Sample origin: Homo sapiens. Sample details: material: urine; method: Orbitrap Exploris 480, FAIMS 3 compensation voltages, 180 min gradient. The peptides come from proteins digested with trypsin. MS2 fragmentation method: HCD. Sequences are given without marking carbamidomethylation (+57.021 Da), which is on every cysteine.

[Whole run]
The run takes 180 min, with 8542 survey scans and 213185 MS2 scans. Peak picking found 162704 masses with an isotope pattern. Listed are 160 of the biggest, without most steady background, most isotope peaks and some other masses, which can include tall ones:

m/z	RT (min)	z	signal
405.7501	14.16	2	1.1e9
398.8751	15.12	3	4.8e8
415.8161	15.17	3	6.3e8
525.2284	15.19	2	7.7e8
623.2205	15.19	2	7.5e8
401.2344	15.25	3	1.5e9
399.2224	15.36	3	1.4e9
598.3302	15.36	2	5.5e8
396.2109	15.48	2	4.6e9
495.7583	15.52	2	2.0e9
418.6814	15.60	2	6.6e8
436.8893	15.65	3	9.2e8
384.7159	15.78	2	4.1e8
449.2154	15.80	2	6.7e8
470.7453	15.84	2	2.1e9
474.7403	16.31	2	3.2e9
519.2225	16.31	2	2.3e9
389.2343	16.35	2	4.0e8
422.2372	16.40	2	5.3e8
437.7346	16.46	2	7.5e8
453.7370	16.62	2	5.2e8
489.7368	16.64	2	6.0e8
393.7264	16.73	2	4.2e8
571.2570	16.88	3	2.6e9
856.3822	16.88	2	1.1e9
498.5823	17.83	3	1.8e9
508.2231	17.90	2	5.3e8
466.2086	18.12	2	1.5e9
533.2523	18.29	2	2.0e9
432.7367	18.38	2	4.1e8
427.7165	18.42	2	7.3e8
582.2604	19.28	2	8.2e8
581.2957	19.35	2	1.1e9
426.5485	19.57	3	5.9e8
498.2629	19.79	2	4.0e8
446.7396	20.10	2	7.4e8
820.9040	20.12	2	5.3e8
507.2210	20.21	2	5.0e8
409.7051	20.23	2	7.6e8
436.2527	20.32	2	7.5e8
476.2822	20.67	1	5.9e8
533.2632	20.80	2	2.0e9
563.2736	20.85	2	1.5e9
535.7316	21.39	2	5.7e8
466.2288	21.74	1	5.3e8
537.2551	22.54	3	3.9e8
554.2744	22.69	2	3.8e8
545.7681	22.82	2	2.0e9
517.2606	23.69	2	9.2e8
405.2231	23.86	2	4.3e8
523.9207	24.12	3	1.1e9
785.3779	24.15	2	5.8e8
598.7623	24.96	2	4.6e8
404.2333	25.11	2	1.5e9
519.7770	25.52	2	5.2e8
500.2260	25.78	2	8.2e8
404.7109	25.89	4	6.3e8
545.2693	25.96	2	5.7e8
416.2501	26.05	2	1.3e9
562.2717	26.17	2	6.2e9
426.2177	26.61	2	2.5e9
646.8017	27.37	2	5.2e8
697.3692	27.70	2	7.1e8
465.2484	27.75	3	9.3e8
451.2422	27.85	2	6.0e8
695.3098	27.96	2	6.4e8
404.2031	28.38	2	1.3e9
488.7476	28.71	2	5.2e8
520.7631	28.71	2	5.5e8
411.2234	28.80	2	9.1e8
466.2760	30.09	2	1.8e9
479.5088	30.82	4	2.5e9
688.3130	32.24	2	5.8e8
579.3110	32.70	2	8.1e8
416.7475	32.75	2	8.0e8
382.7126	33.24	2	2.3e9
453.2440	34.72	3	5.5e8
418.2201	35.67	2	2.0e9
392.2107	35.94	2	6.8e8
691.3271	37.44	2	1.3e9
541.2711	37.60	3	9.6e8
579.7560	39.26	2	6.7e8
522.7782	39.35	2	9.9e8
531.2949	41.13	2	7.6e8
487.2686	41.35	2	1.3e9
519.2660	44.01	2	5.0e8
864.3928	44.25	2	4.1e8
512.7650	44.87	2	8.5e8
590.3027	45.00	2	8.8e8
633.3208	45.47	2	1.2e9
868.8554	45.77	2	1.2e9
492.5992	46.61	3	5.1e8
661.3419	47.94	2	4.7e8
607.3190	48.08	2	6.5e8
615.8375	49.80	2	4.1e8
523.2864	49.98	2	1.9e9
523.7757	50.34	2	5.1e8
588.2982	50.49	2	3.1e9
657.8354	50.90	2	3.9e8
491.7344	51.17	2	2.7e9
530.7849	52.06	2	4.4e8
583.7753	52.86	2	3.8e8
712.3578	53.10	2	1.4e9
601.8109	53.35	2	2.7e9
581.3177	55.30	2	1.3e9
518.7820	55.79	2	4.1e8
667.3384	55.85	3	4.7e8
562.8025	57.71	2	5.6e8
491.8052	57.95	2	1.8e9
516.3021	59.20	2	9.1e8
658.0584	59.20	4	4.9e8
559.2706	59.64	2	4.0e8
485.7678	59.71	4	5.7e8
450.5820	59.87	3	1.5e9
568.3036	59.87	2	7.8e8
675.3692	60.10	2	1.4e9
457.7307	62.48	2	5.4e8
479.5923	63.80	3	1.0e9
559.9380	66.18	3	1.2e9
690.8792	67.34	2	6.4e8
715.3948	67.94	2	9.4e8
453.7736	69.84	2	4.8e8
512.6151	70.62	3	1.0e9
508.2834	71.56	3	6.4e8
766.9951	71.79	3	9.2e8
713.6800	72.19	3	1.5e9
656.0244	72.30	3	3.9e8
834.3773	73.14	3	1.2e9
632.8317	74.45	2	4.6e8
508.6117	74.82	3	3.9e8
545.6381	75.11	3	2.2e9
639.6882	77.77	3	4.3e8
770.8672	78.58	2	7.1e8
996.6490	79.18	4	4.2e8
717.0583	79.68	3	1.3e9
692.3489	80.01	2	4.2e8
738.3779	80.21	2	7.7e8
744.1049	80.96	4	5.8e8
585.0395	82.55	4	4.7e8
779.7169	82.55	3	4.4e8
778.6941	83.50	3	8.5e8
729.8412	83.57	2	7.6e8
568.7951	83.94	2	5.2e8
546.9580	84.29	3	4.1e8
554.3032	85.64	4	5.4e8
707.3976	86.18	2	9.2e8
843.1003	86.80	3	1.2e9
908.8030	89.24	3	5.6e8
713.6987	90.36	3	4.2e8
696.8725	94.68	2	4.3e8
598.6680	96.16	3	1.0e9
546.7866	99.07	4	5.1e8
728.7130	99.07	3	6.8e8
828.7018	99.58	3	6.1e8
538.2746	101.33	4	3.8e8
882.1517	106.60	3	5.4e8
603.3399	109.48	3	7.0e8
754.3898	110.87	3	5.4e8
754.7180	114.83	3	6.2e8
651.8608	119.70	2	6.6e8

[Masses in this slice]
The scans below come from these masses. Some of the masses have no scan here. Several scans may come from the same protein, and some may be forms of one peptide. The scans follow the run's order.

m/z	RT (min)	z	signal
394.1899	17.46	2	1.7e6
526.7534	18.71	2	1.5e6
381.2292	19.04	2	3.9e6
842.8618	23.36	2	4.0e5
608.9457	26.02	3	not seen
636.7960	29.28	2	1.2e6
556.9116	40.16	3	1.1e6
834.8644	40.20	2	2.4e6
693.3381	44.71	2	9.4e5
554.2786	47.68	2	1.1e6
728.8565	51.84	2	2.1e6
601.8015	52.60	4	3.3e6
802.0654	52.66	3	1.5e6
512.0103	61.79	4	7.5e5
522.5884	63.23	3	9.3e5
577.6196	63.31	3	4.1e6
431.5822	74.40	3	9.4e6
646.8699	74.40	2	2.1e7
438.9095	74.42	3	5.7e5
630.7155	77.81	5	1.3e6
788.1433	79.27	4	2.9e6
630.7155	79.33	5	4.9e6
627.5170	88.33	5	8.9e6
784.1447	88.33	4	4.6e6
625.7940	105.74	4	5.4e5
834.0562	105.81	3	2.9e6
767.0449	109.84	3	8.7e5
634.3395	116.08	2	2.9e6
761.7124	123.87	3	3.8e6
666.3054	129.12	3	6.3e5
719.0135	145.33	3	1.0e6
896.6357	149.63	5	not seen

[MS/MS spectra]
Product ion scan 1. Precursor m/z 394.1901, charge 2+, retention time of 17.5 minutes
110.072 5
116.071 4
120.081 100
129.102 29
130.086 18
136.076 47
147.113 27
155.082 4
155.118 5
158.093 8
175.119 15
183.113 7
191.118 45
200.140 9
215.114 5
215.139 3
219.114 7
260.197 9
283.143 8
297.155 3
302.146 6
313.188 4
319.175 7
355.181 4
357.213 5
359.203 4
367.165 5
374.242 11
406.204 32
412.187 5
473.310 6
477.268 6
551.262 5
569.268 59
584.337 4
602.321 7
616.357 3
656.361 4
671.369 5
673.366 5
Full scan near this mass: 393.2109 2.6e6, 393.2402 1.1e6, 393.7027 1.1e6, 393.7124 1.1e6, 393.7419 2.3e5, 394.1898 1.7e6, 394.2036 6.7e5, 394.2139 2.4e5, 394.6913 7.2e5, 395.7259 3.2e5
Peak assignments: 120.081 F immonium | 136.076 Y immonium | 158.093 y1-NH3 | 175.119 y1 | 191.118 a2 | 215.114 y2-NH3 | 219.114 b2 | 302.146 y3-NH3 | 319.175 y3 | 406.204 y4 | 551.262 y5-H2O | 569.268 y5
Candidates, best first:
1. AFYSSGR [highly likely]
From: Neprilysin (MME, P08473)

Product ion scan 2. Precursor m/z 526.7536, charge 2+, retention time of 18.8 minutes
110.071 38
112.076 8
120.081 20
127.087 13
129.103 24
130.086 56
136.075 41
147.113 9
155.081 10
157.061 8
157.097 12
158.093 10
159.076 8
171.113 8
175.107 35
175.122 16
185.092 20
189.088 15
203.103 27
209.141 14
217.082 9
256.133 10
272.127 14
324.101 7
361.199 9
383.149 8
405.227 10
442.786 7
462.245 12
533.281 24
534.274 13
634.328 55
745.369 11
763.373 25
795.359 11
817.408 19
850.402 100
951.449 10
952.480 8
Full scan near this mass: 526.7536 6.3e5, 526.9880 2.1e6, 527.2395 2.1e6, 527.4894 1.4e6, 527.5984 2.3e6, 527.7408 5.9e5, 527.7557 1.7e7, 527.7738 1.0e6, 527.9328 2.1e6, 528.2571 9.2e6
Peak assignments: 158.093 y1-NH3 | 175.107 a2 | 185.092 b2-H2O | 189.088 int. TS | 203.103 b2 | 217.082 int. SE | 272.127 b3-H2O | 361.199 y2 | 462.245 y3 | 533.281 y4 | 634.328 y5 | 763.373 y6 | 850.402 y7 | 951.449 y8
Candidates, best first:
1. TTSETATWR [almost certain]
From: Neprilysin (MME, P08473)

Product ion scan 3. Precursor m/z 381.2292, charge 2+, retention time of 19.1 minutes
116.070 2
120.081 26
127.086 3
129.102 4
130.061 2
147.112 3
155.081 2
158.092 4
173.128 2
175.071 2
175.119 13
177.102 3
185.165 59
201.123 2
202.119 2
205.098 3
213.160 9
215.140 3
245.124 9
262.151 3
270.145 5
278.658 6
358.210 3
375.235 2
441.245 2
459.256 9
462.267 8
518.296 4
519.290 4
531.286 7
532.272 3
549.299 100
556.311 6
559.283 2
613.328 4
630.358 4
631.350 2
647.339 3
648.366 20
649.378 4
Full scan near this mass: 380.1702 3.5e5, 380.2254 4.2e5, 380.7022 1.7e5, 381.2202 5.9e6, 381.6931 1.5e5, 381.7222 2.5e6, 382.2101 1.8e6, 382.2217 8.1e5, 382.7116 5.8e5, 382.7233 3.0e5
Peak assignments: 158.092 y1-NH3 | 173.128 int. SL-CO | 175.071 int. SS | 175.119 y1 | 185.165 a2 | 201.123 int. SL | 213.160 b2 | 245.124 y2-NH3 | 262.151 y2 | 358.210 y3-NH3 | 375.235 y3 | 462.267 y4 | 531.286 y5-H2O | 532.272 y5-NH3 | 549.299 y5 | 630.358 y6-H2O | 648.366 y6
Candidates, best first:
1. LVSSLSR [almost certain]
From: Neprilysin (MME, P08473) (or a close relative)

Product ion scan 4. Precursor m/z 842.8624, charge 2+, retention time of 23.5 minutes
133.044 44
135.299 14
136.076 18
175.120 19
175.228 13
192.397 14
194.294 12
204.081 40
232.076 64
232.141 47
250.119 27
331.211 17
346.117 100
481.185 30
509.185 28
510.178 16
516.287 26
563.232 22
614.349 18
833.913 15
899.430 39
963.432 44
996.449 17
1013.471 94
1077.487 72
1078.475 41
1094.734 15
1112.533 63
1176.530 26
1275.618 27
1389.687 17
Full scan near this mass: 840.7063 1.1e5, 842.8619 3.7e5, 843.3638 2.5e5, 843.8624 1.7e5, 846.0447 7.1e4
Peak assignments: 133.044 a1 | 136.076 Y immonium | 175.120 y1 | 204.081 a2 | 232.076 b2 | 232.141 y2 | 331.211 y3 | 346.117 b3 | 481.185 a4 | 509.185 b4 | 516.287 y5 | 899.430 y9-CH4SO | 963.432 y9 | 1077.487 y10 | 1176.530 y11 | 1275.618 y12-CH4SO
Candidates, best first:
1. CANYVNGNM(ox)ENAVGR [almost certain]
From: Neprilysin (MME, P08473)

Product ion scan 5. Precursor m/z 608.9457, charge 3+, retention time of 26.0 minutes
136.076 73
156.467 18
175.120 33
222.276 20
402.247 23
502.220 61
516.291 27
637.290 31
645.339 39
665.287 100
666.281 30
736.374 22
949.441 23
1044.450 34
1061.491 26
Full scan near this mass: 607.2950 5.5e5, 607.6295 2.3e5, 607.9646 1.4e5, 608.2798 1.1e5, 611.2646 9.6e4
Peak assignments: 136.076 Y immonium | 175.120 y1 | 402.247 y4 | 502.220 b4 | 516.291 y5 | 637.290 a5 | 645.339 y6 | 665.287 b5 | 1044.450 y10-NH3 | 1061.491 y10
Candidates, best first:
1. RCANYVNGNMENAVGR [highly likely]
From: Neprilysin (MME, P08473)

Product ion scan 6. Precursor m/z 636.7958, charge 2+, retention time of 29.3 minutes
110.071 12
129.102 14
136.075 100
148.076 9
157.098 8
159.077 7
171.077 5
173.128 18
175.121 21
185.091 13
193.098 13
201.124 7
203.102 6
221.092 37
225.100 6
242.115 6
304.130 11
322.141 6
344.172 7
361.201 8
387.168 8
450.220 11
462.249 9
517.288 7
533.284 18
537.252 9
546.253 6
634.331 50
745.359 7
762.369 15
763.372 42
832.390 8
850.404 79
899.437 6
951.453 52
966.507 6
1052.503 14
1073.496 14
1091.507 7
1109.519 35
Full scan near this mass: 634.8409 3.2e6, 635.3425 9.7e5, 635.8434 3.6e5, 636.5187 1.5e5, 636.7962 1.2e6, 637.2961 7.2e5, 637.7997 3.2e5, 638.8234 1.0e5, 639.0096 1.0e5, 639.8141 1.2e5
Against scan 2, this peptide measures about 220.08 Da heavier. Recurring here: scan 2's y2, y3, y4, y5, y6, y7 and y8.
Peak assignments: 136.075 Y immonium | 159.077 int. GT | 175.121 y1 | 185.091 int. TT-H2O | 193.098 a2 | 203.102 int. TT | 221.092 b2 | 304.130 b3-H2O | 322.141 b3 | 344.172 y2-NH3 | 361.201 y2 | 462.249 y3 | 533.284 y4 | 546.253 y10-H2O²⁺ | 634.331 y5 | 745.359 y6-H2O | 763.372 y6 | 832.390 y7-H2O | 850.404 y7 | 951.453 y8 | 1052.503 y9 | 1091.507 y10-H2O | 1109.519 y10
Candidates, best first:
1. YGTTSETATWR [almost certain]
From: Neprilysin (MME, P08473)

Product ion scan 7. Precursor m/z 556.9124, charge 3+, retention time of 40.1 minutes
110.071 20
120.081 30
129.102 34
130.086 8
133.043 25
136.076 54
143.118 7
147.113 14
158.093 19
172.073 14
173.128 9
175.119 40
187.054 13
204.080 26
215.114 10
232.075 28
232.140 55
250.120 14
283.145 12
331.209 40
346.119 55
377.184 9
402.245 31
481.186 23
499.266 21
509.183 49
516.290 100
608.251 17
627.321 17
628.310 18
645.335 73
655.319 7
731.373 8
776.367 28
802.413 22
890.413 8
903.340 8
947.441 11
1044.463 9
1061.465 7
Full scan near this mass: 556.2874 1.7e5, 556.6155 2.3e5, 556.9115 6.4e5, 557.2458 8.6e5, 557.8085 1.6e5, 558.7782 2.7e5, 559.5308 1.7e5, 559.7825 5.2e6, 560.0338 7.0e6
Relative to scan 4, this peptide measures about 15.99 Da lighter. Recurring here: scan 4's b2, b3, b4, y1, y2, y3 and y5. Shifted by that mass: scan 4's y9 to 947.441.
Peak assignments: 133.043 a1 | 136.076 Y immonium | 158.093 y1-NH3 | 172.073 int. NG | 175.119 y1 | 204.080 a2 | 215.114 y2-NH3 | 232.075 b2 | 232.140 y2 | 331.209 y3 | 346.119 b3 | 377.184 int. NYV | 402.245 y4 | 481.186 a4 | 499.266 y5-NH3 | 509.183 b4 | 516.290 y5 | 608.251 b5 | 627.321 y6-H2O | 628.310 y6-NH3 | 645.335 y6 | 776.367 y7 | 890.413 y8 | 947.441 y9 | 1044.463 y10-NH3 | 1061.465 y10
Candidates, best first:
1. CANYVNGNMENAVGR [almost certain]
From: Neprilysin (MME, P08473)

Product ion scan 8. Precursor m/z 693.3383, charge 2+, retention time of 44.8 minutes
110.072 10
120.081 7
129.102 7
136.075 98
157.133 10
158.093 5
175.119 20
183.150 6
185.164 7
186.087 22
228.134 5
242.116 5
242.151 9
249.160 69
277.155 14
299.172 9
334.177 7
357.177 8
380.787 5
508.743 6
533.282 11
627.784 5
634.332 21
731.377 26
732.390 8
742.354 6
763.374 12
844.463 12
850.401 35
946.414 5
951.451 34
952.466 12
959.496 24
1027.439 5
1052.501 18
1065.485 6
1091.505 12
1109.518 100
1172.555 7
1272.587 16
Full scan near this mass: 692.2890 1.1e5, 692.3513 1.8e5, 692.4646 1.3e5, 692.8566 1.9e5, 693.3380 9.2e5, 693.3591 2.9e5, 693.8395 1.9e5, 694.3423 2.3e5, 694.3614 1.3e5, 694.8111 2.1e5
Compared with scan 6, the neutral mass is about 113.09 Da heavier. Recurring here: that scan's y1, y4, y5, y6, y7, y8, y9 and y10. Moved by the same mass: that scan's b2 to 334.177 (b3 here).
Peak assignments: 136.075 Y immonium | 158.093 y1-NH3 | 175.119 y1 | 249.160 a2 | 277.155 b2 | 334.177 b3 | 533.282 y4 | 634.332 y5 | 763.374 y6 | 850.401 y7 | 951.451 y8 | 1052.501 y9 | 1091.505 y10-H2O | 1109.518 y10 | 1272.587 y11
Candidates, best first:
1. LYGTTSETATWR [almost certain]
From: Neprilysin (MME, P08473)

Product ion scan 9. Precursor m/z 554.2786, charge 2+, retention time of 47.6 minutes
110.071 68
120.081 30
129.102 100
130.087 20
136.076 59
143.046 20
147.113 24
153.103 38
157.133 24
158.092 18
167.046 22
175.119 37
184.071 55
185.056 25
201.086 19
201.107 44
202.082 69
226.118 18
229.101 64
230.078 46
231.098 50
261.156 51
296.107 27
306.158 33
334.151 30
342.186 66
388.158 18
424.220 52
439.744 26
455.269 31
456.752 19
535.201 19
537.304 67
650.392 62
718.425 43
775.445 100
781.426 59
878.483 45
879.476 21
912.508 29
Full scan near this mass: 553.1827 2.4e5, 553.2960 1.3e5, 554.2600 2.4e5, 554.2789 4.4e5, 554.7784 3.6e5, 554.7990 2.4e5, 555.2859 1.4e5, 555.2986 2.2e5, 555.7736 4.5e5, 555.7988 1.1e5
Peak assignments: 129.102 y1-H2O | 130.087 y1-NH3 | 136.076 Y immonium | 147.113 y1 | 202.082 a2 | 230.078 b2 | 261.156 y2 | 342.186 int. PML | 424.220 y3 | 439.744 y7²⁺ | 455.269 int. PMLL | 537.304 y4 | 650.392 y5 | 781.426 y6 | 878.483 y7
Candidates, best first:
1. NDPMLLYNK [almost certain]
From: Neprilysin (MME, P08473)

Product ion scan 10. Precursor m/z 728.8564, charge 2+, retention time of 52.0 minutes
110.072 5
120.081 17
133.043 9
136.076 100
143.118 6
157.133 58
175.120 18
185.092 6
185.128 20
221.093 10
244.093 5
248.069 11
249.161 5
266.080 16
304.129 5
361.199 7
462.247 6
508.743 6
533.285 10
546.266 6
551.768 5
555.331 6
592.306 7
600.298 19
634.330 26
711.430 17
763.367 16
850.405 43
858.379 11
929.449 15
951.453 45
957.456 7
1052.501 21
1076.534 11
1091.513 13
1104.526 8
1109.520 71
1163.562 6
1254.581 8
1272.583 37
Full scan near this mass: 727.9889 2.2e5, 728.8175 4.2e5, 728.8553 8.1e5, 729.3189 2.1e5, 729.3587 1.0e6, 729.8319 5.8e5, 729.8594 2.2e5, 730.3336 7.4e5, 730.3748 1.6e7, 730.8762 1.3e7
Relative to scan 8, this peptide measures about 71.04 Da heavier. The peaks in common include that scan's y4, y5, y6, y7, y8, y9, y10 and y11.
Peak assignments: 136.076 Y immonium | 157.133 a2 | 175.120 y1 | 185.128 b2 | 221.093 int. YG | 361.199 y2 | 462.247 y3 | 533.285 y4 | 546.266 y10-H2O²⁺ | 634.330 y5 | 763.367 y6 | 850.405 y7 | 951.453 y8 | 1052.501 y9 | 1091.513 y10-H2O | 1109.520 y10 | 1254.581 y11-H2O | 1272.583 y11
Candidates, best first:
1. ALYGTTSETATWR [almost certain]
From: Neprilysin (MME, P08473)

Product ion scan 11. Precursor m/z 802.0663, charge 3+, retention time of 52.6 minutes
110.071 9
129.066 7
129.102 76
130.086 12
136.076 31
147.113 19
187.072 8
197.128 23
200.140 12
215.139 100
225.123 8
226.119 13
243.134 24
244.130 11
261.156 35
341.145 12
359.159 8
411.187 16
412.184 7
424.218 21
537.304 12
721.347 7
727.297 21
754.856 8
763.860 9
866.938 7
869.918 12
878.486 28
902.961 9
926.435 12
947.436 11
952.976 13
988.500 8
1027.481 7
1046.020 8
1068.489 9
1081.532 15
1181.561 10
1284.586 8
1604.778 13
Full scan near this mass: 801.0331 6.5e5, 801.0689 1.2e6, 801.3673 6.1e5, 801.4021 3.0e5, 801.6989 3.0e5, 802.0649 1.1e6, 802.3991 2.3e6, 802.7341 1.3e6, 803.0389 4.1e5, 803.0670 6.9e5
Against scan 9, this peptide measures about 1296.63 Da heavier. Shared peaks include that scan's y1, y2, y3, y4 and y7.
Peak assignments: 129.102 y1-H2O | 130.086 y1-NH3 | 136.076 Y immonium | 147.113 y1 | 187.072 int. AN(deam) | 200.140 int. AK | 215.139 a2 | 225.123 b2-H2O | 243.134 b2 | 244.130 y2-NH3 | 261.156 y2 | 359.159 int. AN(deam)AT | 411.187 b4-H2O | 424.218 y3 | 537.304 y4 | 727.297 int. PEDRND | 754.856 b14-H2O²⁺ | 763.860 b14²⁺ | 866.938 y14²⁺ | 878.486 y7 | 952.976 y16²⁺ | 988.500 y17²⁺ | 1046.020 y18²⁺ | 1081.532 y19²⁺ | 1604.778 y13
Candidates, best first:
1. EIAN(deam)ATAKPEDRNDPMLLYNK [almost certain]
From: Neprilysin (MME, P08473)

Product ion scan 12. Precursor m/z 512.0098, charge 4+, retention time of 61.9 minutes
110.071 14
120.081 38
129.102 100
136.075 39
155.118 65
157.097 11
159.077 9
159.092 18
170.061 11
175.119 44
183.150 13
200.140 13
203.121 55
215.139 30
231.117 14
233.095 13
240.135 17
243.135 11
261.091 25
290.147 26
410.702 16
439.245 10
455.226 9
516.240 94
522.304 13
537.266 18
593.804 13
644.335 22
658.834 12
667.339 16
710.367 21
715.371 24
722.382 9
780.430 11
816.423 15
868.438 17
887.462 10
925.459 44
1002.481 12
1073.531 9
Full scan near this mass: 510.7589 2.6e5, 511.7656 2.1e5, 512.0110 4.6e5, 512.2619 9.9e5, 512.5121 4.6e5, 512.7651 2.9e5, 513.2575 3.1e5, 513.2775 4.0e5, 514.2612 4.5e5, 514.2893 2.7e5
Peak assignments: 175.119 y1 | 203.121 a2 | 231.117 b2 | 290.147 y2 | 455.226 b4-H2O | 516.240 y4 | 537.266 y10²⁺ | 593.804 y11²⁺ | 644.335 y5 | 715.371 y6 | 722.382 y13²⁺ | 816.423 y7 | 887.462 y8 | 1002.481 y9 | 1073.531 y10
Candidates, best first:
1. VMELEKEIAN(deam)ATAKPEDR [almost certain]
From: Neprilysin (MME, P08473)

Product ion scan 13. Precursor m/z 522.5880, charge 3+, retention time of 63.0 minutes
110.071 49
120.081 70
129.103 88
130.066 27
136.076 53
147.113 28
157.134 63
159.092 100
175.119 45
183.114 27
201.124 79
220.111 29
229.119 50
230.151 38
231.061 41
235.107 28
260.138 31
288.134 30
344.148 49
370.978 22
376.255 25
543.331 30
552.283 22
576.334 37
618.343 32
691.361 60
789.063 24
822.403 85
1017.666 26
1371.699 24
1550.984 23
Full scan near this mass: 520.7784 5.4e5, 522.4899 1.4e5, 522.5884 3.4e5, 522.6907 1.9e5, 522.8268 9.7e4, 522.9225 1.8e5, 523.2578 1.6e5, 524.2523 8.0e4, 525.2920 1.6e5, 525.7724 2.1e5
Peak assignments: 129.103 y1-H2O | 147.113 y1 | 159.092 W immonium | 201.124 a2 | 229.119 b2 | 344.148 b3 | 376.255 y3 | 576.334 y5 | 691.361 y6 | 822.403 y7
Candidates, best first:
1. LDDLTWMDAETKK [almost certain]
From: Neprilysin (MME, P08473)

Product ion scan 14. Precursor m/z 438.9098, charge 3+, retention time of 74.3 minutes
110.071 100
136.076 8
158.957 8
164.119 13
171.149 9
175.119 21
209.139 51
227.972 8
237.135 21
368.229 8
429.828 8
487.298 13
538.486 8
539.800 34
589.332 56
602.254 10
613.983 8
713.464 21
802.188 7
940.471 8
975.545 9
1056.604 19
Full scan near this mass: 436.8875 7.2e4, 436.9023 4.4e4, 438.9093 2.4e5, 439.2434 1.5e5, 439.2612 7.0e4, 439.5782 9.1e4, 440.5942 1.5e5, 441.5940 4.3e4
Peak assignments: 110.071 H immonium | 175.119 y1 | 209.139 a2 | 237.135 b2 | 487.298 y4 | 539.800 y9²⁺ | 589.332 y10²⁺ | 602.254 b5 | 713.464 y6
Candidates, best first:
1. HVVEDLIAQIR with a sodium ion in place of a proton (+21.982 Da); the site is not settled [highly likely]
From: Neprilysin (MME, P08473)

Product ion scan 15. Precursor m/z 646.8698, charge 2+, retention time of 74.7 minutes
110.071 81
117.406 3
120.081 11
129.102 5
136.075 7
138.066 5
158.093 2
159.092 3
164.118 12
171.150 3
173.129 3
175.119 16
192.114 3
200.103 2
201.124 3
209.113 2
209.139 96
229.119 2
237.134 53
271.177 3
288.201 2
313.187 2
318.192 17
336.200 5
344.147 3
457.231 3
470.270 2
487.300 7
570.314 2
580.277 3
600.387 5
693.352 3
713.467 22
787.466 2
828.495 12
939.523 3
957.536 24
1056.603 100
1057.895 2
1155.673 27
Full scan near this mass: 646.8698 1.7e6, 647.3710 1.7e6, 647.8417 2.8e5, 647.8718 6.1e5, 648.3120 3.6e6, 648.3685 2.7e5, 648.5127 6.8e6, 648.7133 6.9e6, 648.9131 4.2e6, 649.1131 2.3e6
Against scan 14, this peptide measures about 21.98 Da lighter. Shared peaks include that scan's b2, y1, y4 and y6. Shifted by that mass: that scan's b5 to 580.277.
Peak assignments: 110.071 H immonium | 158.093 y1-NH3 | 175.119 y1 | 200.103 int. AQ | 201.124 int. VE-CO | 209.139 a2 | 229.119 int. VE | 237.134 b2 | 271.177 y2-NH3 | 288.201 y2 | 313.187 int. IAQ | 318.192 b3-H2O | 336.200 b3 | 344.147 int. VED | 457.231 int. VEDL | 470.270 y4-NH3 | 487.300 y4 | 580.277 b5 | 600.387 y5 | 693.352 b6 | 713.467 y6 | 828.495 y7 | 939.523 y8-H2O | 957.536 y8 | 1056.603 y9 | 1155.673 y10
Candidates, best first:
1. HVVEDLIAQIR [almost certain]
From: Neprilysin (MME, P08473)

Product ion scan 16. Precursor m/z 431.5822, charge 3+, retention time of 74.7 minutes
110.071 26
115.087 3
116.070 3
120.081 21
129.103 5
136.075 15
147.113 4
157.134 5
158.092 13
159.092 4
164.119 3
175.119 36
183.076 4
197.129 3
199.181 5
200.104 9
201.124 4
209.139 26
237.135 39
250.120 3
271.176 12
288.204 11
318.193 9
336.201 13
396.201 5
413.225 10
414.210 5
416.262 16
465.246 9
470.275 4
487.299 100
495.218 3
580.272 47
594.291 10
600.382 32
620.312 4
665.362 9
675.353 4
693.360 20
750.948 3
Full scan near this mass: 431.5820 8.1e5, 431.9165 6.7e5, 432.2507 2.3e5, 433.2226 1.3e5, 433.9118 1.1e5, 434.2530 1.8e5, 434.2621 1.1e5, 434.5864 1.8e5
Same neutral mass as scan 15, at another charge and at about the same time. Recurring here: scan 15's b2, b3, b5, b6, y1, y2, y4 and y5.
Peak assignments: 110.071 H immonium | 158.092 y1-NH3 | 175.119 y1 | 200.104 int. AQ | 209.139 a2 | 237.135 b2 | 271.176 y2-NH3 | 288.204 y2 | 318.193 b3-H2O | 336.201 b3 | 416.262 y3 | 465.246 b4 | 470.275 y4-NH3 | 487.299 y4 | 580.272 b5 | 600.382 y5 | 665.362 a6 | 675.353 b6-H2O | 693.360 b6
Candidates, best first:
1. HVVEDLIAQIR [almost certain]
From: Neprilysin (MME, P08473)

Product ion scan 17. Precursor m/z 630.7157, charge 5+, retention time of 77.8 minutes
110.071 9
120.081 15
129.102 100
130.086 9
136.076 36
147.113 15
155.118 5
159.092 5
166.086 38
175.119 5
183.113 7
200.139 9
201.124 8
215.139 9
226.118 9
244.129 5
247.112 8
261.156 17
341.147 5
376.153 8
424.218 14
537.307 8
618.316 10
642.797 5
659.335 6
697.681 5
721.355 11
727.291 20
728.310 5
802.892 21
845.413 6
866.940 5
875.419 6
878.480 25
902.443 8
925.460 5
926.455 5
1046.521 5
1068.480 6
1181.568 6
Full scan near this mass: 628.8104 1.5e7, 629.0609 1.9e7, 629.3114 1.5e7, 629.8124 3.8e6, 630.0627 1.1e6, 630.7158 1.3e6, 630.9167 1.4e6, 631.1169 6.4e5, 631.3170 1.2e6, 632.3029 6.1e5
Compared with scan 11, the neutral mass is about 745.37 Da heavier. Shared peaks include that scan's y1, y2, y3, y4, y7 and y14²⁺.
Peak assignments: 129.102 y1-H2O | 130.086 y1-NH3 | 136.076 Y immonium | 147.113 y1 | 183.113 b2-CH4SO | 200.139 int. AK | 244.129 y2-NH3 | 247.112 b2 | 261.156 y2 | 376.153 b3 | 424.218 y3 | 537.307 y4 | 659.335 y17³⁺ | 697.681 y18³⁺ | 721.355 y19³⁺ | 802.892 y13²⁺ | 866.940 y14²⁺ | 875.419 b7 | 878.480 y7
Candidates, best first:
1. VM(ox)ELEKEIAN(deam)ATAKPEDRNDPMLLYNK [highly likely]
From: Neprilysin (MME, P08473)

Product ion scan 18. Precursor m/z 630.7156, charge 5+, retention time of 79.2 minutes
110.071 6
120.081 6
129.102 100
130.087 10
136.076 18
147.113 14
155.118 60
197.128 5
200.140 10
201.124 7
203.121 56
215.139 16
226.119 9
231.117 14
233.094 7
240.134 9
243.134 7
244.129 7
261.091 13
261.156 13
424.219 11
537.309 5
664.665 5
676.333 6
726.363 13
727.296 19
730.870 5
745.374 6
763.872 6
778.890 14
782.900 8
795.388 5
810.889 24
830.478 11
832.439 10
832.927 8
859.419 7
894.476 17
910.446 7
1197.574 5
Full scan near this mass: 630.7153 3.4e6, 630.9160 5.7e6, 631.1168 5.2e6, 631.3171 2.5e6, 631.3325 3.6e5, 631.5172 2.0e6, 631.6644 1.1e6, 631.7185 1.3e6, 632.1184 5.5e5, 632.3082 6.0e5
The same precursor as scan 17. A modification may sit on another residue here, which would move the fragments between the two sites. Recurring here: scan 17's y1, y2, y3 and y4.
Peak assignments: 129.102 y1-H2O | 130.087 y1-NH3 | 136.076 Y immonium | 147.113 y1 | 203.121 a2 | 231.117 b2 | 244.129 y2-NH3 | 261.156 y2 | 424.219 y3 | 537.309 y4 | 664.665 y17³⁺ | 676.333 b18³⁺ | 727.296 int. PEDRND | 778.890 y13-CH4SO²⁺ | 810.889 y13²⁺ | 830.478 y7-CH4SO | 859.419 b7 | 894.476 y7 | 910.446 y15²⁺
Candidates, best first:
1. VMELEKEIAN(deam)ATAKPEDRNDPM(ox)LLYNK [more likely than not]
2. VMELEKEIAN(deam)ATAKPEDRNDP(ox)MLLYNK [less likely]
From: Neprilysin (MME, P08473), if the peptide is right

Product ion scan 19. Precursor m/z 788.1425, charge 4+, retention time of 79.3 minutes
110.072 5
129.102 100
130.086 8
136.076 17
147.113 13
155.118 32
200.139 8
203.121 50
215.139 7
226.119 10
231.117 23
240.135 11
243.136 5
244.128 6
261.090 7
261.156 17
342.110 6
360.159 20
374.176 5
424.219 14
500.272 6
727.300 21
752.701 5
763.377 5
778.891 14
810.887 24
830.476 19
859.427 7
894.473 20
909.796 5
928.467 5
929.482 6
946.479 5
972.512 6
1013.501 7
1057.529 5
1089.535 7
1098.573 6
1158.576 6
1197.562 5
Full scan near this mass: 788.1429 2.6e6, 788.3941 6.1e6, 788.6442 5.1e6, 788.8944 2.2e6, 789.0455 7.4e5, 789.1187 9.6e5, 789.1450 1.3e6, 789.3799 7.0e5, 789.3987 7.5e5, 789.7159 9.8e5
The same neutral mass as scan 17, at another charge. A modification may sit on another residue here, which would move the fragments between the two sites. Recurring here: scan 17's y1, y2 and y3.
Peak assignments: 129.102 y1-H2O | 130.086 y1-NH3 | 136.076 Y immonium | 147.113 y1 | 200.139 int. AK | 203.121 a2 | 215.139 int. EL-CO | 231.117 b2 | 243.136 int. EL | 244.128 y2-NH3 | 261.090 int. ME | 261.156 y2 | 360.159 b3 | 374.176 int. MEL | 424.219 y3 | 500.272 int. ELEK | 727.300 int. PEDRND | 752.701 b20³⁺ | 763.377 y26⁴⁺ | 778.891 y13-CH4SO²⁺ | 810.887 y13²⁺ | 830.476 y7-CH4SO | 859.427 b7 | 894.473 y7 | 972.512 b8 | 1057.529 y19-CH4SO²⁺ | 1089.535 y19²⁺ | 1158.576 b10
Candidates, best first:
1. VMELEKEIAN(deam)ATAKPEDRNDPM(ox)LLYNK [more likely than not]
2. VMELEKEIAN(deam)ATAKPEDRNDP(ox)MLLYNK [less likely]
From: Neprilysin (MME, P08473)

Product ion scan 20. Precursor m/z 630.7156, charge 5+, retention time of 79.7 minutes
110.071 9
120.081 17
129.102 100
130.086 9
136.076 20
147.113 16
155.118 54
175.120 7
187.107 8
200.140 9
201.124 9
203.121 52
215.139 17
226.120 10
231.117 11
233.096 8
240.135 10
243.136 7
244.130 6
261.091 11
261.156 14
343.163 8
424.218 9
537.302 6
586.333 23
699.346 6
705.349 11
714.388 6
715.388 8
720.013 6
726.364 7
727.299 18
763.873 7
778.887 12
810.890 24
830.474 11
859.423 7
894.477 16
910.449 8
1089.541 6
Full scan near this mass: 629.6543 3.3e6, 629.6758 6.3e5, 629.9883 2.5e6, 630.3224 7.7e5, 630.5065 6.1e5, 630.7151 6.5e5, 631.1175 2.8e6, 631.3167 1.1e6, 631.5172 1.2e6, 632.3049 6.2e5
The same precursor as scan 17, but 2 min later. A modification may sit on another residue here, which would move the fragments between the two sites. Shared peaks include scan 17's y1, y2, y3 and y4.
Peak assignments: 129.102 y1-H2O | 130.086 y1-NH3 | 136.076 Y immonium | 147.113 y1 | 203.121 a2 | 231.117 b2 | 244.130 y2-NH3 | 261.156 y2 | 424.218 y3 | 537.302 y4 | 727.299 int. PEDRND | 778.887 y13-CH4SO²⁺ | 810.890 y13²⁺ | 830.474 y7-CH4SO | 859.423 b7 | 894.477 y7 | 910.449 y15²⁺ | 1089.541 y19²⁺
Candidates, best first:
1. VMELEKEIAN(deam)ATAKPEDRNDPM(ox)LLYNK [more likely than not]
2. VMELEKEIAN(deam)ATAKPEDRNDP(ox)MLLYNK [less likely]
From: Neprilysin (MME, P08473)

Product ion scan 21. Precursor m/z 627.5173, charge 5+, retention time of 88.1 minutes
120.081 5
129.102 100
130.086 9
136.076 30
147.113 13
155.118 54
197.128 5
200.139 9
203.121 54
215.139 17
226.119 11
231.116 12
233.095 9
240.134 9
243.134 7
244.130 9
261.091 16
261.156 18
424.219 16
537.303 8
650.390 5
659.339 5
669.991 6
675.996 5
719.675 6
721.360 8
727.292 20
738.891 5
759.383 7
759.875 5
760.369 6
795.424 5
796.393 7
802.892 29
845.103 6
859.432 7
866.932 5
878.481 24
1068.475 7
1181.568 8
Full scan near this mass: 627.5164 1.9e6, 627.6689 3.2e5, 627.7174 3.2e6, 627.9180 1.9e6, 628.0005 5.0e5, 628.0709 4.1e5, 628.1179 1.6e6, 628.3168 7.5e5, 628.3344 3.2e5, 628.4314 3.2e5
Compared with scan 17, this peptide measures about 15.99 Da lighter. Shared peaks include scan 17's y2, y3, y4, y7, y13²⁺, y14²⁺, y17³⁺ and y19³⁺. Moved by the same mass: that scan's b2 to 231.116, b7 to 859.432.
Peak assignments: 129.102 y1-H2O | 130.086 y1-NH3 | 136.076 Y immonium | 147.113 y1 | 200.139 int. AK | 203.121 a2 | 215.139 int. EL-CO | 231.116 b2 | 233.095 int. ME-CO | 243.134 int. EL | 244.130 y2-NH3 | 261.091 int. ME | 261.156 y2 | 424.219 y3 | 537.303 y4 | 650.390 y5 | 659.339 y17³⁺ | 721.360 y19³⁺ | 802.892 y13²⁺ | 859.432 b7 | 866.932 y14²⁺ | 878.481 y7
Candidates, best first:
1. VMELEKEIAN(deam)ATAKPEDRNDPMLLYNK [more likely than not]
From: Neprilysin (MME, P08473), if the peptide is right

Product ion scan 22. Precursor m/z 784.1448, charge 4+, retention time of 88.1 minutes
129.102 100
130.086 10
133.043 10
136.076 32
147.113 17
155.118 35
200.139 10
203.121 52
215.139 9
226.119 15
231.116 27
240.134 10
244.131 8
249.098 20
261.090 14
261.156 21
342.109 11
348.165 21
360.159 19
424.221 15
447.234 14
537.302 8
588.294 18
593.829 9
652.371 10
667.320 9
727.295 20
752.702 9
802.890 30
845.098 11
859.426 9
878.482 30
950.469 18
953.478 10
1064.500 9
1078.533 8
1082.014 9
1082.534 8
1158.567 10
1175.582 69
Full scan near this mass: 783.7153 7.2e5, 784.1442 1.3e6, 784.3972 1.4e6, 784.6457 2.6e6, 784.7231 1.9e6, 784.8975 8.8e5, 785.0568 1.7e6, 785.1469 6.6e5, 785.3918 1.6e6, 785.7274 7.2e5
Compared with scan 17, this peptide measures about 15.99 Da lighter. The peaks in common include scan 17's y1, y2, y3, y4, y7 and y13²⁺. Shifted by that mass: scan 17's b2 to 231.116, b3 to 360.159, b7 to 859.426.
Peak assignments: 129.102 y1-H2O | 130.086 y1-NH3 | 136.076 Y immonium | 147.113 y1 | 203.121 a2 | 231.116 b2 | 244.131 y2-NH3 | 261.156 y2 | 360.159 b3 | 424.221 y3 | 537.302 y4 | 752.702 b20³⁺ | 802.890 y13²⁺ | 859.426 b7 | 878.482 y7 | 1158.567 b10
Candidates, best first:
1. VMELEKEIAN(deam)ATAKPEDRNDPMLLYNK [more likely than not]
From: Neprilysin (MME, P08473), if the peptide is right

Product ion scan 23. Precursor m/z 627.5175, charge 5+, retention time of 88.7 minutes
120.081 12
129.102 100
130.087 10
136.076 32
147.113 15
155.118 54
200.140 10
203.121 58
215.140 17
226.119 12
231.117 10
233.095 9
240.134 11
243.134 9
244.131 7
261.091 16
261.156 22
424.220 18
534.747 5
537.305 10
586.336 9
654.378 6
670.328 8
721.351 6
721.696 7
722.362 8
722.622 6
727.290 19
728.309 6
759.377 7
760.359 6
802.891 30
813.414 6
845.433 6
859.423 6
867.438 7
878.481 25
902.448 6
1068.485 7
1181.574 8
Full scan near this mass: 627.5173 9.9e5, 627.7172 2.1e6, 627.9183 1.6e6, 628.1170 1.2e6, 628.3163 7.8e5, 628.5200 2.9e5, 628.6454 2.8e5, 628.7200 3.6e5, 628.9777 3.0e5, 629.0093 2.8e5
Against scan 17, the neutral mass is about 15.99 Da lighter. Recurring here: that scan's y1, y2, y3, y4, y7, y13²⁺ and y19³⁺. Moved by the same mass: scan 17's b2 to 231.117, b7 to 859.423.
Peak assignments: 129.102 y1-H2O | 130.087 y1-NH3 | 136.076 Y immonium | 147.113 y1 | 200.140 int. AK | 203.121 a2 | 215.140 int. EL-CO | 231.117 b2 | 233.095 int. ME-CO | 243.134 int. EL | 244.131 y2-NH3 | 261.091 int. ME | 261.156 y2 | 424.220 y3 | 537.305 y4 | 721.351 y19³⁺ | 802.891 y13²⁺ | 859.423 b7 | 878.481 y7 | 902.448 y15²⁺
Candidates, best first:
1. VMELEKEIAN(deam)ATAKPEDRNDPMLLYNK [more likely than not]
2. VMELEKEIANATAKPEDRNDPMLLYNK with an M+1 precursor [less likely]
From: Neprilysin (MME, P08473), if the peptide is right

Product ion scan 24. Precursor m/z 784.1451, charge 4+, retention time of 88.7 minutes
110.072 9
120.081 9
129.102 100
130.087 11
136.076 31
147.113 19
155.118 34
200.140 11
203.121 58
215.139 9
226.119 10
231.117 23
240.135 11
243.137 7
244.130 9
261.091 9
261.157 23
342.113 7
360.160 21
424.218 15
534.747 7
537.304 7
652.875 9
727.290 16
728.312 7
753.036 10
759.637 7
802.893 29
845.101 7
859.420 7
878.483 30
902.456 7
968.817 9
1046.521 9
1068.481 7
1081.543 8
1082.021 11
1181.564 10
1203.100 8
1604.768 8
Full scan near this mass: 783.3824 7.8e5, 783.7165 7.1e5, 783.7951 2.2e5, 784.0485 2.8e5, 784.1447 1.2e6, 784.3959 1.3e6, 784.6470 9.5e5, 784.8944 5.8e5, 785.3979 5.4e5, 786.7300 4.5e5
Against scan 17, the neutral mass is about 15.99 Da lighter. Shared peaks include that scan's y1, y2, y3, y4, y7 and y13²⁺. Moved by the same mass: scan 17's b2 to 231.117, b3 to 360.160, b7 to 859.420.
Peak assignments: 129.102 y1-H2O | 130.087 y1-NH3 | 136.076 Y immonium | 147.113 y1 | 200.140 int. AK | 203.121 a2 | 215.139 int. EL-CO | 231.117 b2 | 243.137 int. EL | 244.130 y2-NH3 | 261.091 int. ME | 261.157 y2 | 360.160 b3 | 424.218 y3 | 537.304 y4 | 802.893 y13²⁺ | 859.420 b7 | 878.483 y7 | 902.456 y15²⁺ | 1081.543 y19²⁺ | 1604.768 y13
Candidates, best first:
1. VMELEKEIAN(deam)ATAKPEDRNDPMLLYNK [more likely than not]
From: Neprilysin (MME, P08473), if the peptide is right

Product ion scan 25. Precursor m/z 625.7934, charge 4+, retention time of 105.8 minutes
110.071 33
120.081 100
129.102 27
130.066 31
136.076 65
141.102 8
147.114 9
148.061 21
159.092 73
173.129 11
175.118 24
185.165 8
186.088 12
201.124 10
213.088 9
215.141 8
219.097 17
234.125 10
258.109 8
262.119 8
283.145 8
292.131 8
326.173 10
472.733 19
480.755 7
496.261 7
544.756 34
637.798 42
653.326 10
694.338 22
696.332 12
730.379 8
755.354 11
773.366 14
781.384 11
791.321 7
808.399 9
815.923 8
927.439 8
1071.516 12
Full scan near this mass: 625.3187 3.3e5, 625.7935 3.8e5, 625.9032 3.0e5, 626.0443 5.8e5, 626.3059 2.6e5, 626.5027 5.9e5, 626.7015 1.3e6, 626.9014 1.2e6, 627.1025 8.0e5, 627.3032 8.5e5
Peak assignments: 120.081 F immonium | 129.102 y1-H2O | 147.114 y1 | 159.092 W immonium | 234.125 a2 | 262.119 b2 | 653.326 y6 | 781.384 y7
Candidates, best first:
1. NFNKDGDLVDWWTQQSASNFK [highly likely]
From: Neprilysin (MME, P08473)

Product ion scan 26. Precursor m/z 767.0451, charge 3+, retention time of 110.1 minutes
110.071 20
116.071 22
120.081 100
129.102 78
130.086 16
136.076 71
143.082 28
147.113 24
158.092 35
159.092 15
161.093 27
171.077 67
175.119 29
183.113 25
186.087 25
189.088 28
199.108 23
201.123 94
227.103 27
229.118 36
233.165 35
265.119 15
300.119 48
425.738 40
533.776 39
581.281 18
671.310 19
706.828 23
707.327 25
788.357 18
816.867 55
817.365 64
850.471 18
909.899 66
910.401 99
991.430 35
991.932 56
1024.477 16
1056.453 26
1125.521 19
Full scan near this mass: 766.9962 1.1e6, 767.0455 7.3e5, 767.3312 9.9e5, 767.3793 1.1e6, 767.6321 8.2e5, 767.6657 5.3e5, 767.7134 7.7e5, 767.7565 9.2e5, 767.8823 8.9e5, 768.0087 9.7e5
Peak assignments: 120.081 F immonium | 129.102 y1-H2O | 130.086 y1-NH3 | 147.113 y1 | 159.092 W immonium | 201.123 a2 | 229.118 b2 | 1024.477 y8 | 1125.521 y9
Candidates, best first:
1. EVFIQTLDDLTWM(ox)DAETKK [about even]
From: Neprilysin (MME, P08473), if the peptide is right

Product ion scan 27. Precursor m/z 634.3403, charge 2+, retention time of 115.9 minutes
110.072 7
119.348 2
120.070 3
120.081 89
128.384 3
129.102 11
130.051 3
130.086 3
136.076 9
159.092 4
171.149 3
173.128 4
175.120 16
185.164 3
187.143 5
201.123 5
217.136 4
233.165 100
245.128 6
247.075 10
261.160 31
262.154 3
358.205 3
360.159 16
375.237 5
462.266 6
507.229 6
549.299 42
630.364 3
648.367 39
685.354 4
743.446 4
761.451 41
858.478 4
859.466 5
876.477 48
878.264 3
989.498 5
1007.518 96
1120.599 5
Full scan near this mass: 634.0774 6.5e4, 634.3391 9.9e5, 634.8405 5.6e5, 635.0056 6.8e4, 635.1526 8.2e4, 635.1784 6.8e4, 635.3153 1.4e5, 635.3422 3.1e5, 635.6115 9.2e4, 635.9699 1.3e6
Against scan 3, the neutral mass is about 506.22 Da heavier. Recurring here: that scan's y1, y2, y3, y4, y5 and y6.
Peak assignments: 120.081 F immonium | 173.128 int. SL-CO | 175.120 y1 | 201.123 int. SL | 233.165 a2 | 247.075 int. MD | 261.160 b2 | 262.154 y2 | 358.205 y3-NH3 | 360.159 int. IMD | 375.237 y3 | 462.266 y4 | 507.229 b4 | 549.299 y5 | 648.367 y6 | 743.446 y7-H2O | 761.451 y7 | 876.477 y8 | 1007.518 y9 | 1120.599 y10
Candidates, best first:
1. FIMDLVSSLSR [almost certain]
From: Neprilysin (MME, P08473)

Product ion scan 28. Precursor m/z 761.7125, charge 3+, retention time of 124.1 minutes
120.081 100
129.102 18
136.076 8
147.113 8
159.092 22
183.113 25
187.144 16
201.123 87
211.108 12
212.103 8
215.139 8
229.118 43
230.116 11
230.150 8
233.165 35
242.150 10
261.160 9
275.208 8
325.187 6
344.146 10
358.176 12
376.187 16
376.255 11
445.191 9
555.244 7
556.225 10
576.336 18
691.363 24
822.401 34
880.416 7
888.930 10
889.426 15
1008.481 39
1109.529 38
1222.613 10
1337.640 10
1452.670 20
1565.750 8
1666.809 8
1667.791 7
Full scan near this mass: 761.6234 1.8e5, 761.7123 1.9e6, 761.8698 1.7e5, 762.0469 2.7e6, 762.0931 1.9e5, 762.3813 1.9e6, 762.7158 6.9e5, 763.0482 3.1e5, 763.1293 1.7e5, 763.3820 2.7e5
Compared with scan 13, this peptide measures about 717.37 Da heavier. The peaks in common include scan 13's y1, y3, y5, y6 and y7.
Peak assignments: 120.081 F immonium | 129.102 y1-H2O | 147.113 y1 | 159.092 W immonium | 187.144 int. TL-CO | 201.123 a2 | 211.108 b2-H2O | 212.103 int. QT-H2O | 215.139 int. TL | 229.118 b2 | 230.116 int. QT | 230.150 int. TK | 233.165 int. FI-CO | 242.150 int. IQ | 261.160 int. FI | 275.208 y2 | 344.146 int. LDD | 358.176 b3-H2O | 376.187 b3 | 376.255 y3 | 445.191 int. TLDD | 576.336 y5 | 691.363 y6 | 822.401 y7 | 888.930 y15-H2O²⁺ | 889.426 y15-NH3²⁺ | 1008.481 y8 | 1109.529 y9 | 1222.613 y10 | 1337.640 y11 | 1452.670 y12 | 1565.750 y13 | 1666.809 y14
Candidates, best first:
1. EVFIQTLDDLTWMDAETKK [almost certain]
From: Neprilysin (MME, P08473)

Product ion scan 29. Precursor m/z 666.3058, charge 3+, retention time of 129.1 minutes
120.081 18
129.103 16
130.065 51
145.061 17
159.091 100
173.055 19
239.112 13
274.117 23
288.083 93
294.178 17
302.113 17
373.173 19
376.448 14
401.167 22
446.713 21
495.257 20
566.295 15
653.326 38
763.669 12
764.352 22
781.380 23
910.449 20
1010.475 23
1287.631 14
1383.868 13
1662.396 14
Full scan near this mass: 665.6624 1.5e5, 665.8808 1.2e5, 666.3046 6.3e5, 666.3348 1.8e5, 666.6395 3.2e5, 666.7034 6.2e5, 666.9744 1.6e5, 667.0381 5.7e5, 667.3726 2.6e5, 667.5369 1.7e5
Peak assignments: 120.081 F immonium | 129.103 y1-H2O | 145.061 a2 | 159.091 W immonium | 173.055 b2 | 274.117 int. DW-CO | 288.083 b3 | 294.178 y2 | 302.113 int. DW | 373.173 a4 | 401.167 b4 | 446.713 y8-NH3²⁺ | 495.257 y4 | 566.295 y5 | 653.326 y6 | 764.352 y7-NH3 | 781.380 y7 | 1010.475 y9
Candidates, best first:
1. DGDLVDWWTQQSASNFK [almost certain]
From: Neprilysin (MME, P08473)

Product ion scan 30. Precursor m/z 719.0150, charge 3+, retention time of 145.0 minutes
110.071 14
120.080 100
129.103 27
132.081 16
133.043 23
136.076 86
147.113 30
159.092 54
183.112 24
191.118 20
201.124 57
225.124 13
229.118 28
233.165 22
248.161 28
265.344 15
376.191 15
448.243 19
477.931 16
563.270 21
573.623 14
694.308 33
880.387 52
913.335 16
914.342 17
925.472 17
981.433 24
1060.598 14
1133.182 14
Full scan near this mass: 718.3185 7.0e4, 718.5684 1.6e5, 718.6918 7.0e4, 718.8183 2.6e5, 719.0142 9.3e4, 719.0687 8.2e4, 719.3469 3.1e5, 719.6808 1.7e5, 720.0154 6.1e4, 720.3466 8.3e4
Relative to scan 28, the neutral mass is about 128.09 Da lighter. The peaks in common include scan 28's b2, b3 and y1. Shifted by that mass: that scan's y3 to 248.161 (y2 here), y5 to 448.243 (y4 here), y6 to 563.270 (y5 here), y7 to 694.308 (y6 here), y8 to 880.387 (y7 here).
Peak assignments: 120.080 F immonium | 129.103 y1-H2O | 147.113 y1 | 159.092 W immonium | 201.124 a2 | 229.118 b2 | 248.161 y2 | 376.191 b3 | 448.243 y4 | 563.270 y5 | 694.308 y6 | 880.387 y7 | 981.433 y8
Candidates, best first:
1. EVFIQTLDDLTWMDAETK [almost certain]
From: Neprilysin (MME, P08473)

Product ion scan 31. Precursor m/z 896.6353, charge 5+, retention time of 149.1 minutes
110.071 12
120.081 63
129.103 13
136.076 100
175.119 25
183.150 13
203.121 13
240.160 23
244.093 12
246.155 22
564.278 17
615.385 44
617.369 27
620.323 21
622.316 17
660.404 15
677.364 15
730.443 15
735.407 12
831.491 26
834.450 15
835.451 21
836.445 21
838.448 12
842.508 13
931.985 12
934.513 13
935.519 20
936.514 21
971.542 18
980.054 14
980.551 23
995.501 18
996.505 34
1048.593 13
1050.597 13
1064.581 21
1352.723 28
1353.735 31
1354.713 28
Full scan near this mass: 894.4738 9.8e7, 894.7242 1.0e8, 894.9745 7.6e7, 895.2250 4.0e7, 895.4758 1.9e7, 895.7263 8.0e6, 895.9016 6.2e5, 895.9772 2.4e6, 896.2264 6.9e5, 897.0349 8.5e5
Peak assignments: 120.081 F immonium | 129.103 y1-H2O | 136.076 Y immonium | 615.385 y5 | 842.508 y7 | 971.542 y8
Candidates, best first:
1. IGYPDDIVSNDNKLNNEYLELNYKEDEYFENIIQNLK [about even]
From: Neprilysin (MME, P08473), if the peptide is right

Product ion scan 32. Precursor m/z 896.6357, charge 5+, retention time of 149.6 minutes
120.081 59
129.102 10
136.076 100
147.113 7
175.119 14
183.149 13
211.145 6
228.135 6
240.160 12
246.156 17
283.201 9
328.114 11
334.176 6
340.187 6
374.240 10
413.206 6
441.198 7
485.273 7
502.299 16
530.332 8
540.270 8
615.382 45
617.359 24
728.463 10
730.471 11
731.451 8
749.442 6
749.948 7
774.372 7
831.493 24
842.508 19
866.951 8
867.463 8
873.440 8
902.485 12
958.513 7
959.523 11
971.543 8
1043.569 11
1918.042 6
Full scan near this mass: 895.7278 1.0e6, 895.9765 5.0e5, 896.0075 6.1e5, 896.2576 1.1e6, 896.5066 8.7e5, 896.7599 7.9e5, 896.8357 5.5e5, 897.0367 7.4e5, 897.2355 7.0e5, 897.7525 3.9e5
Peak assignments: 120.081 F immonium | 129.102 y1-H2O | 136.076 Y immonium | 147.113 y1 | 228.135 int. LN | 328.114 int. PDD | 334.176 b3 | 374.240 y3 | 441.198 int. PDDI | 485.273 y4-NH3 | 502.299 y4 | 540.270 int. PDDIV | 615.382 y5 | 728.463 y6 | 774.372 b7 | 842.508 y7 | 873.440 b8 | 971.543 y8
Candidates, best first:
1. IGYPDDIVSNDNKLNNEYLELNYKEDEYFENIIQNLK [highly likely]
From: Neprilysin (MME, P08473)

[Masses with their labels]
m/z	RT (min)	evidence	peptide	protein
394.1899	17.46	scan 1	AFYSSGR	MME
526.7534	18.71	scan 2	TTSETATWR	MME
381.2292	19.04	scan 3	LVSSLSR	MME (or a close relative)
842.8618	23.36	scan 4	CANYVNGNM(ox)ENAVGR	MME
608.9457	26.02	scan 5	RCANYVNGNMENAVGR	MME
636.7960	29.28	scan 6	YGTTSETATWR	MME
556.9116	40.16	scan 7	CANYVNGNMENAVGR	MME
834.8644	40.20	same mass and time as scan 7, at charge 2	CANYVNGNMENAVGR	MME
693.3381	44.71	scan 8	LYGTTSETATWR	MME
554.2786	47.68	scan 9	NDPMLLYNK	MME
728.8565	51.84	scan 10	ALYGTTSETATWR	MME
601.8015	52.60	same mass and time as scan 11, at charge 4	EIAN(deam)ATAKPEDRNDPMLLYNK	MME
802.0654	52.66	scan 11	EIAN(deam)ATAKPEDRNDPMLLYNK	MME
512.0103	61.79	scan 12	VMELEKEIAN(deam)ATAKPEDR	MME
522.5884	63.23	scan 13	LDDLTWMDAETKK	MME
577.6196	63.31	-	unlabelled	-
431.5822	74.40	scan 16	HVVEDLIAQIR	MME
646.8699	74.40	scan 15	HVVEDLIAQIR	MME
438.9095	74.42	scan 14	HVVEDLIAQIR + a sodium ion in place of a proton (+21.982 Da) (site open)	MME
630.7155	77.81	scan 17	VM(ox)ELEKEIAN(deam)ATAKPEDRNDPMLLYNK	MME
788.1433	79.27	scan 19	VMELEKEIAN(deam)ATAKPEDRNDPM(ox)LLYNK (site uncertain)	MME
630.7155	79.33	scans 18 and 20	VMELEKEIAN(deam)ATAKPEDRNDPM(ox)LLYNK (site uncertain)	MME
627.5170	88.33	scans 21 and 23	VMELEKEIAN(deam)ATAKPEDRNDPMLLYNK (uncertain)	MME, if the peptide is right
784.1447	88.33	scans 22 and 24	VMELEKEIAN(deam)ATAKPEDRNDPMLLYNK (uncertain)	MME, if the peptide is right
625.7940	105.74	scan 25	NFNKDGDLVDWWTQQSASNFK	MME
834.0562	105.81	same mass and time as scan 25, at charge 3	NFNKDGDLVDWWTQQSASNFK	MME
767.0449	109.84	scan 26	EVFIQTLDDLTWM(ox)DAETKK (uncertain)	MME, if the peptide is right
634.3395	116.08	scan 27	FIMDLVSSLSR	MME
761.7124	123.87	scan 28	EVFIQTLDDLTWMDAETKK	MME
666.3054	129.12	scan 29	DGDLVDWWTQQSASNFK	MME
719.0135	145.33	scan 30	EVFIQTLDDLTWMDAETK	MME
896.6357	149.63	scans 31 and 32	IGYPDDIVSNDNKLNNEYLELNYKEDEYFENIIQNLK	MME

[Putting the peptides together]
- Scans 1, 2, 3, 4, 5, 6, 7, 8, 9, 10, 11, 12, 13, 14, 15, 16, 17, 19, 20, 25, 27, 28, 29, 30 and 32: 20 peptides of Neprilysin (MME, P08473). These scans cover residues 276-302, 375-385, 397-425, 438-467, 480-516, 544-550 and 596-616 of its 750 residues. 1 of the peptides could also come from a close relative. Scans 18, 21, 22, 23, 24, 26 and 31 may belong here too.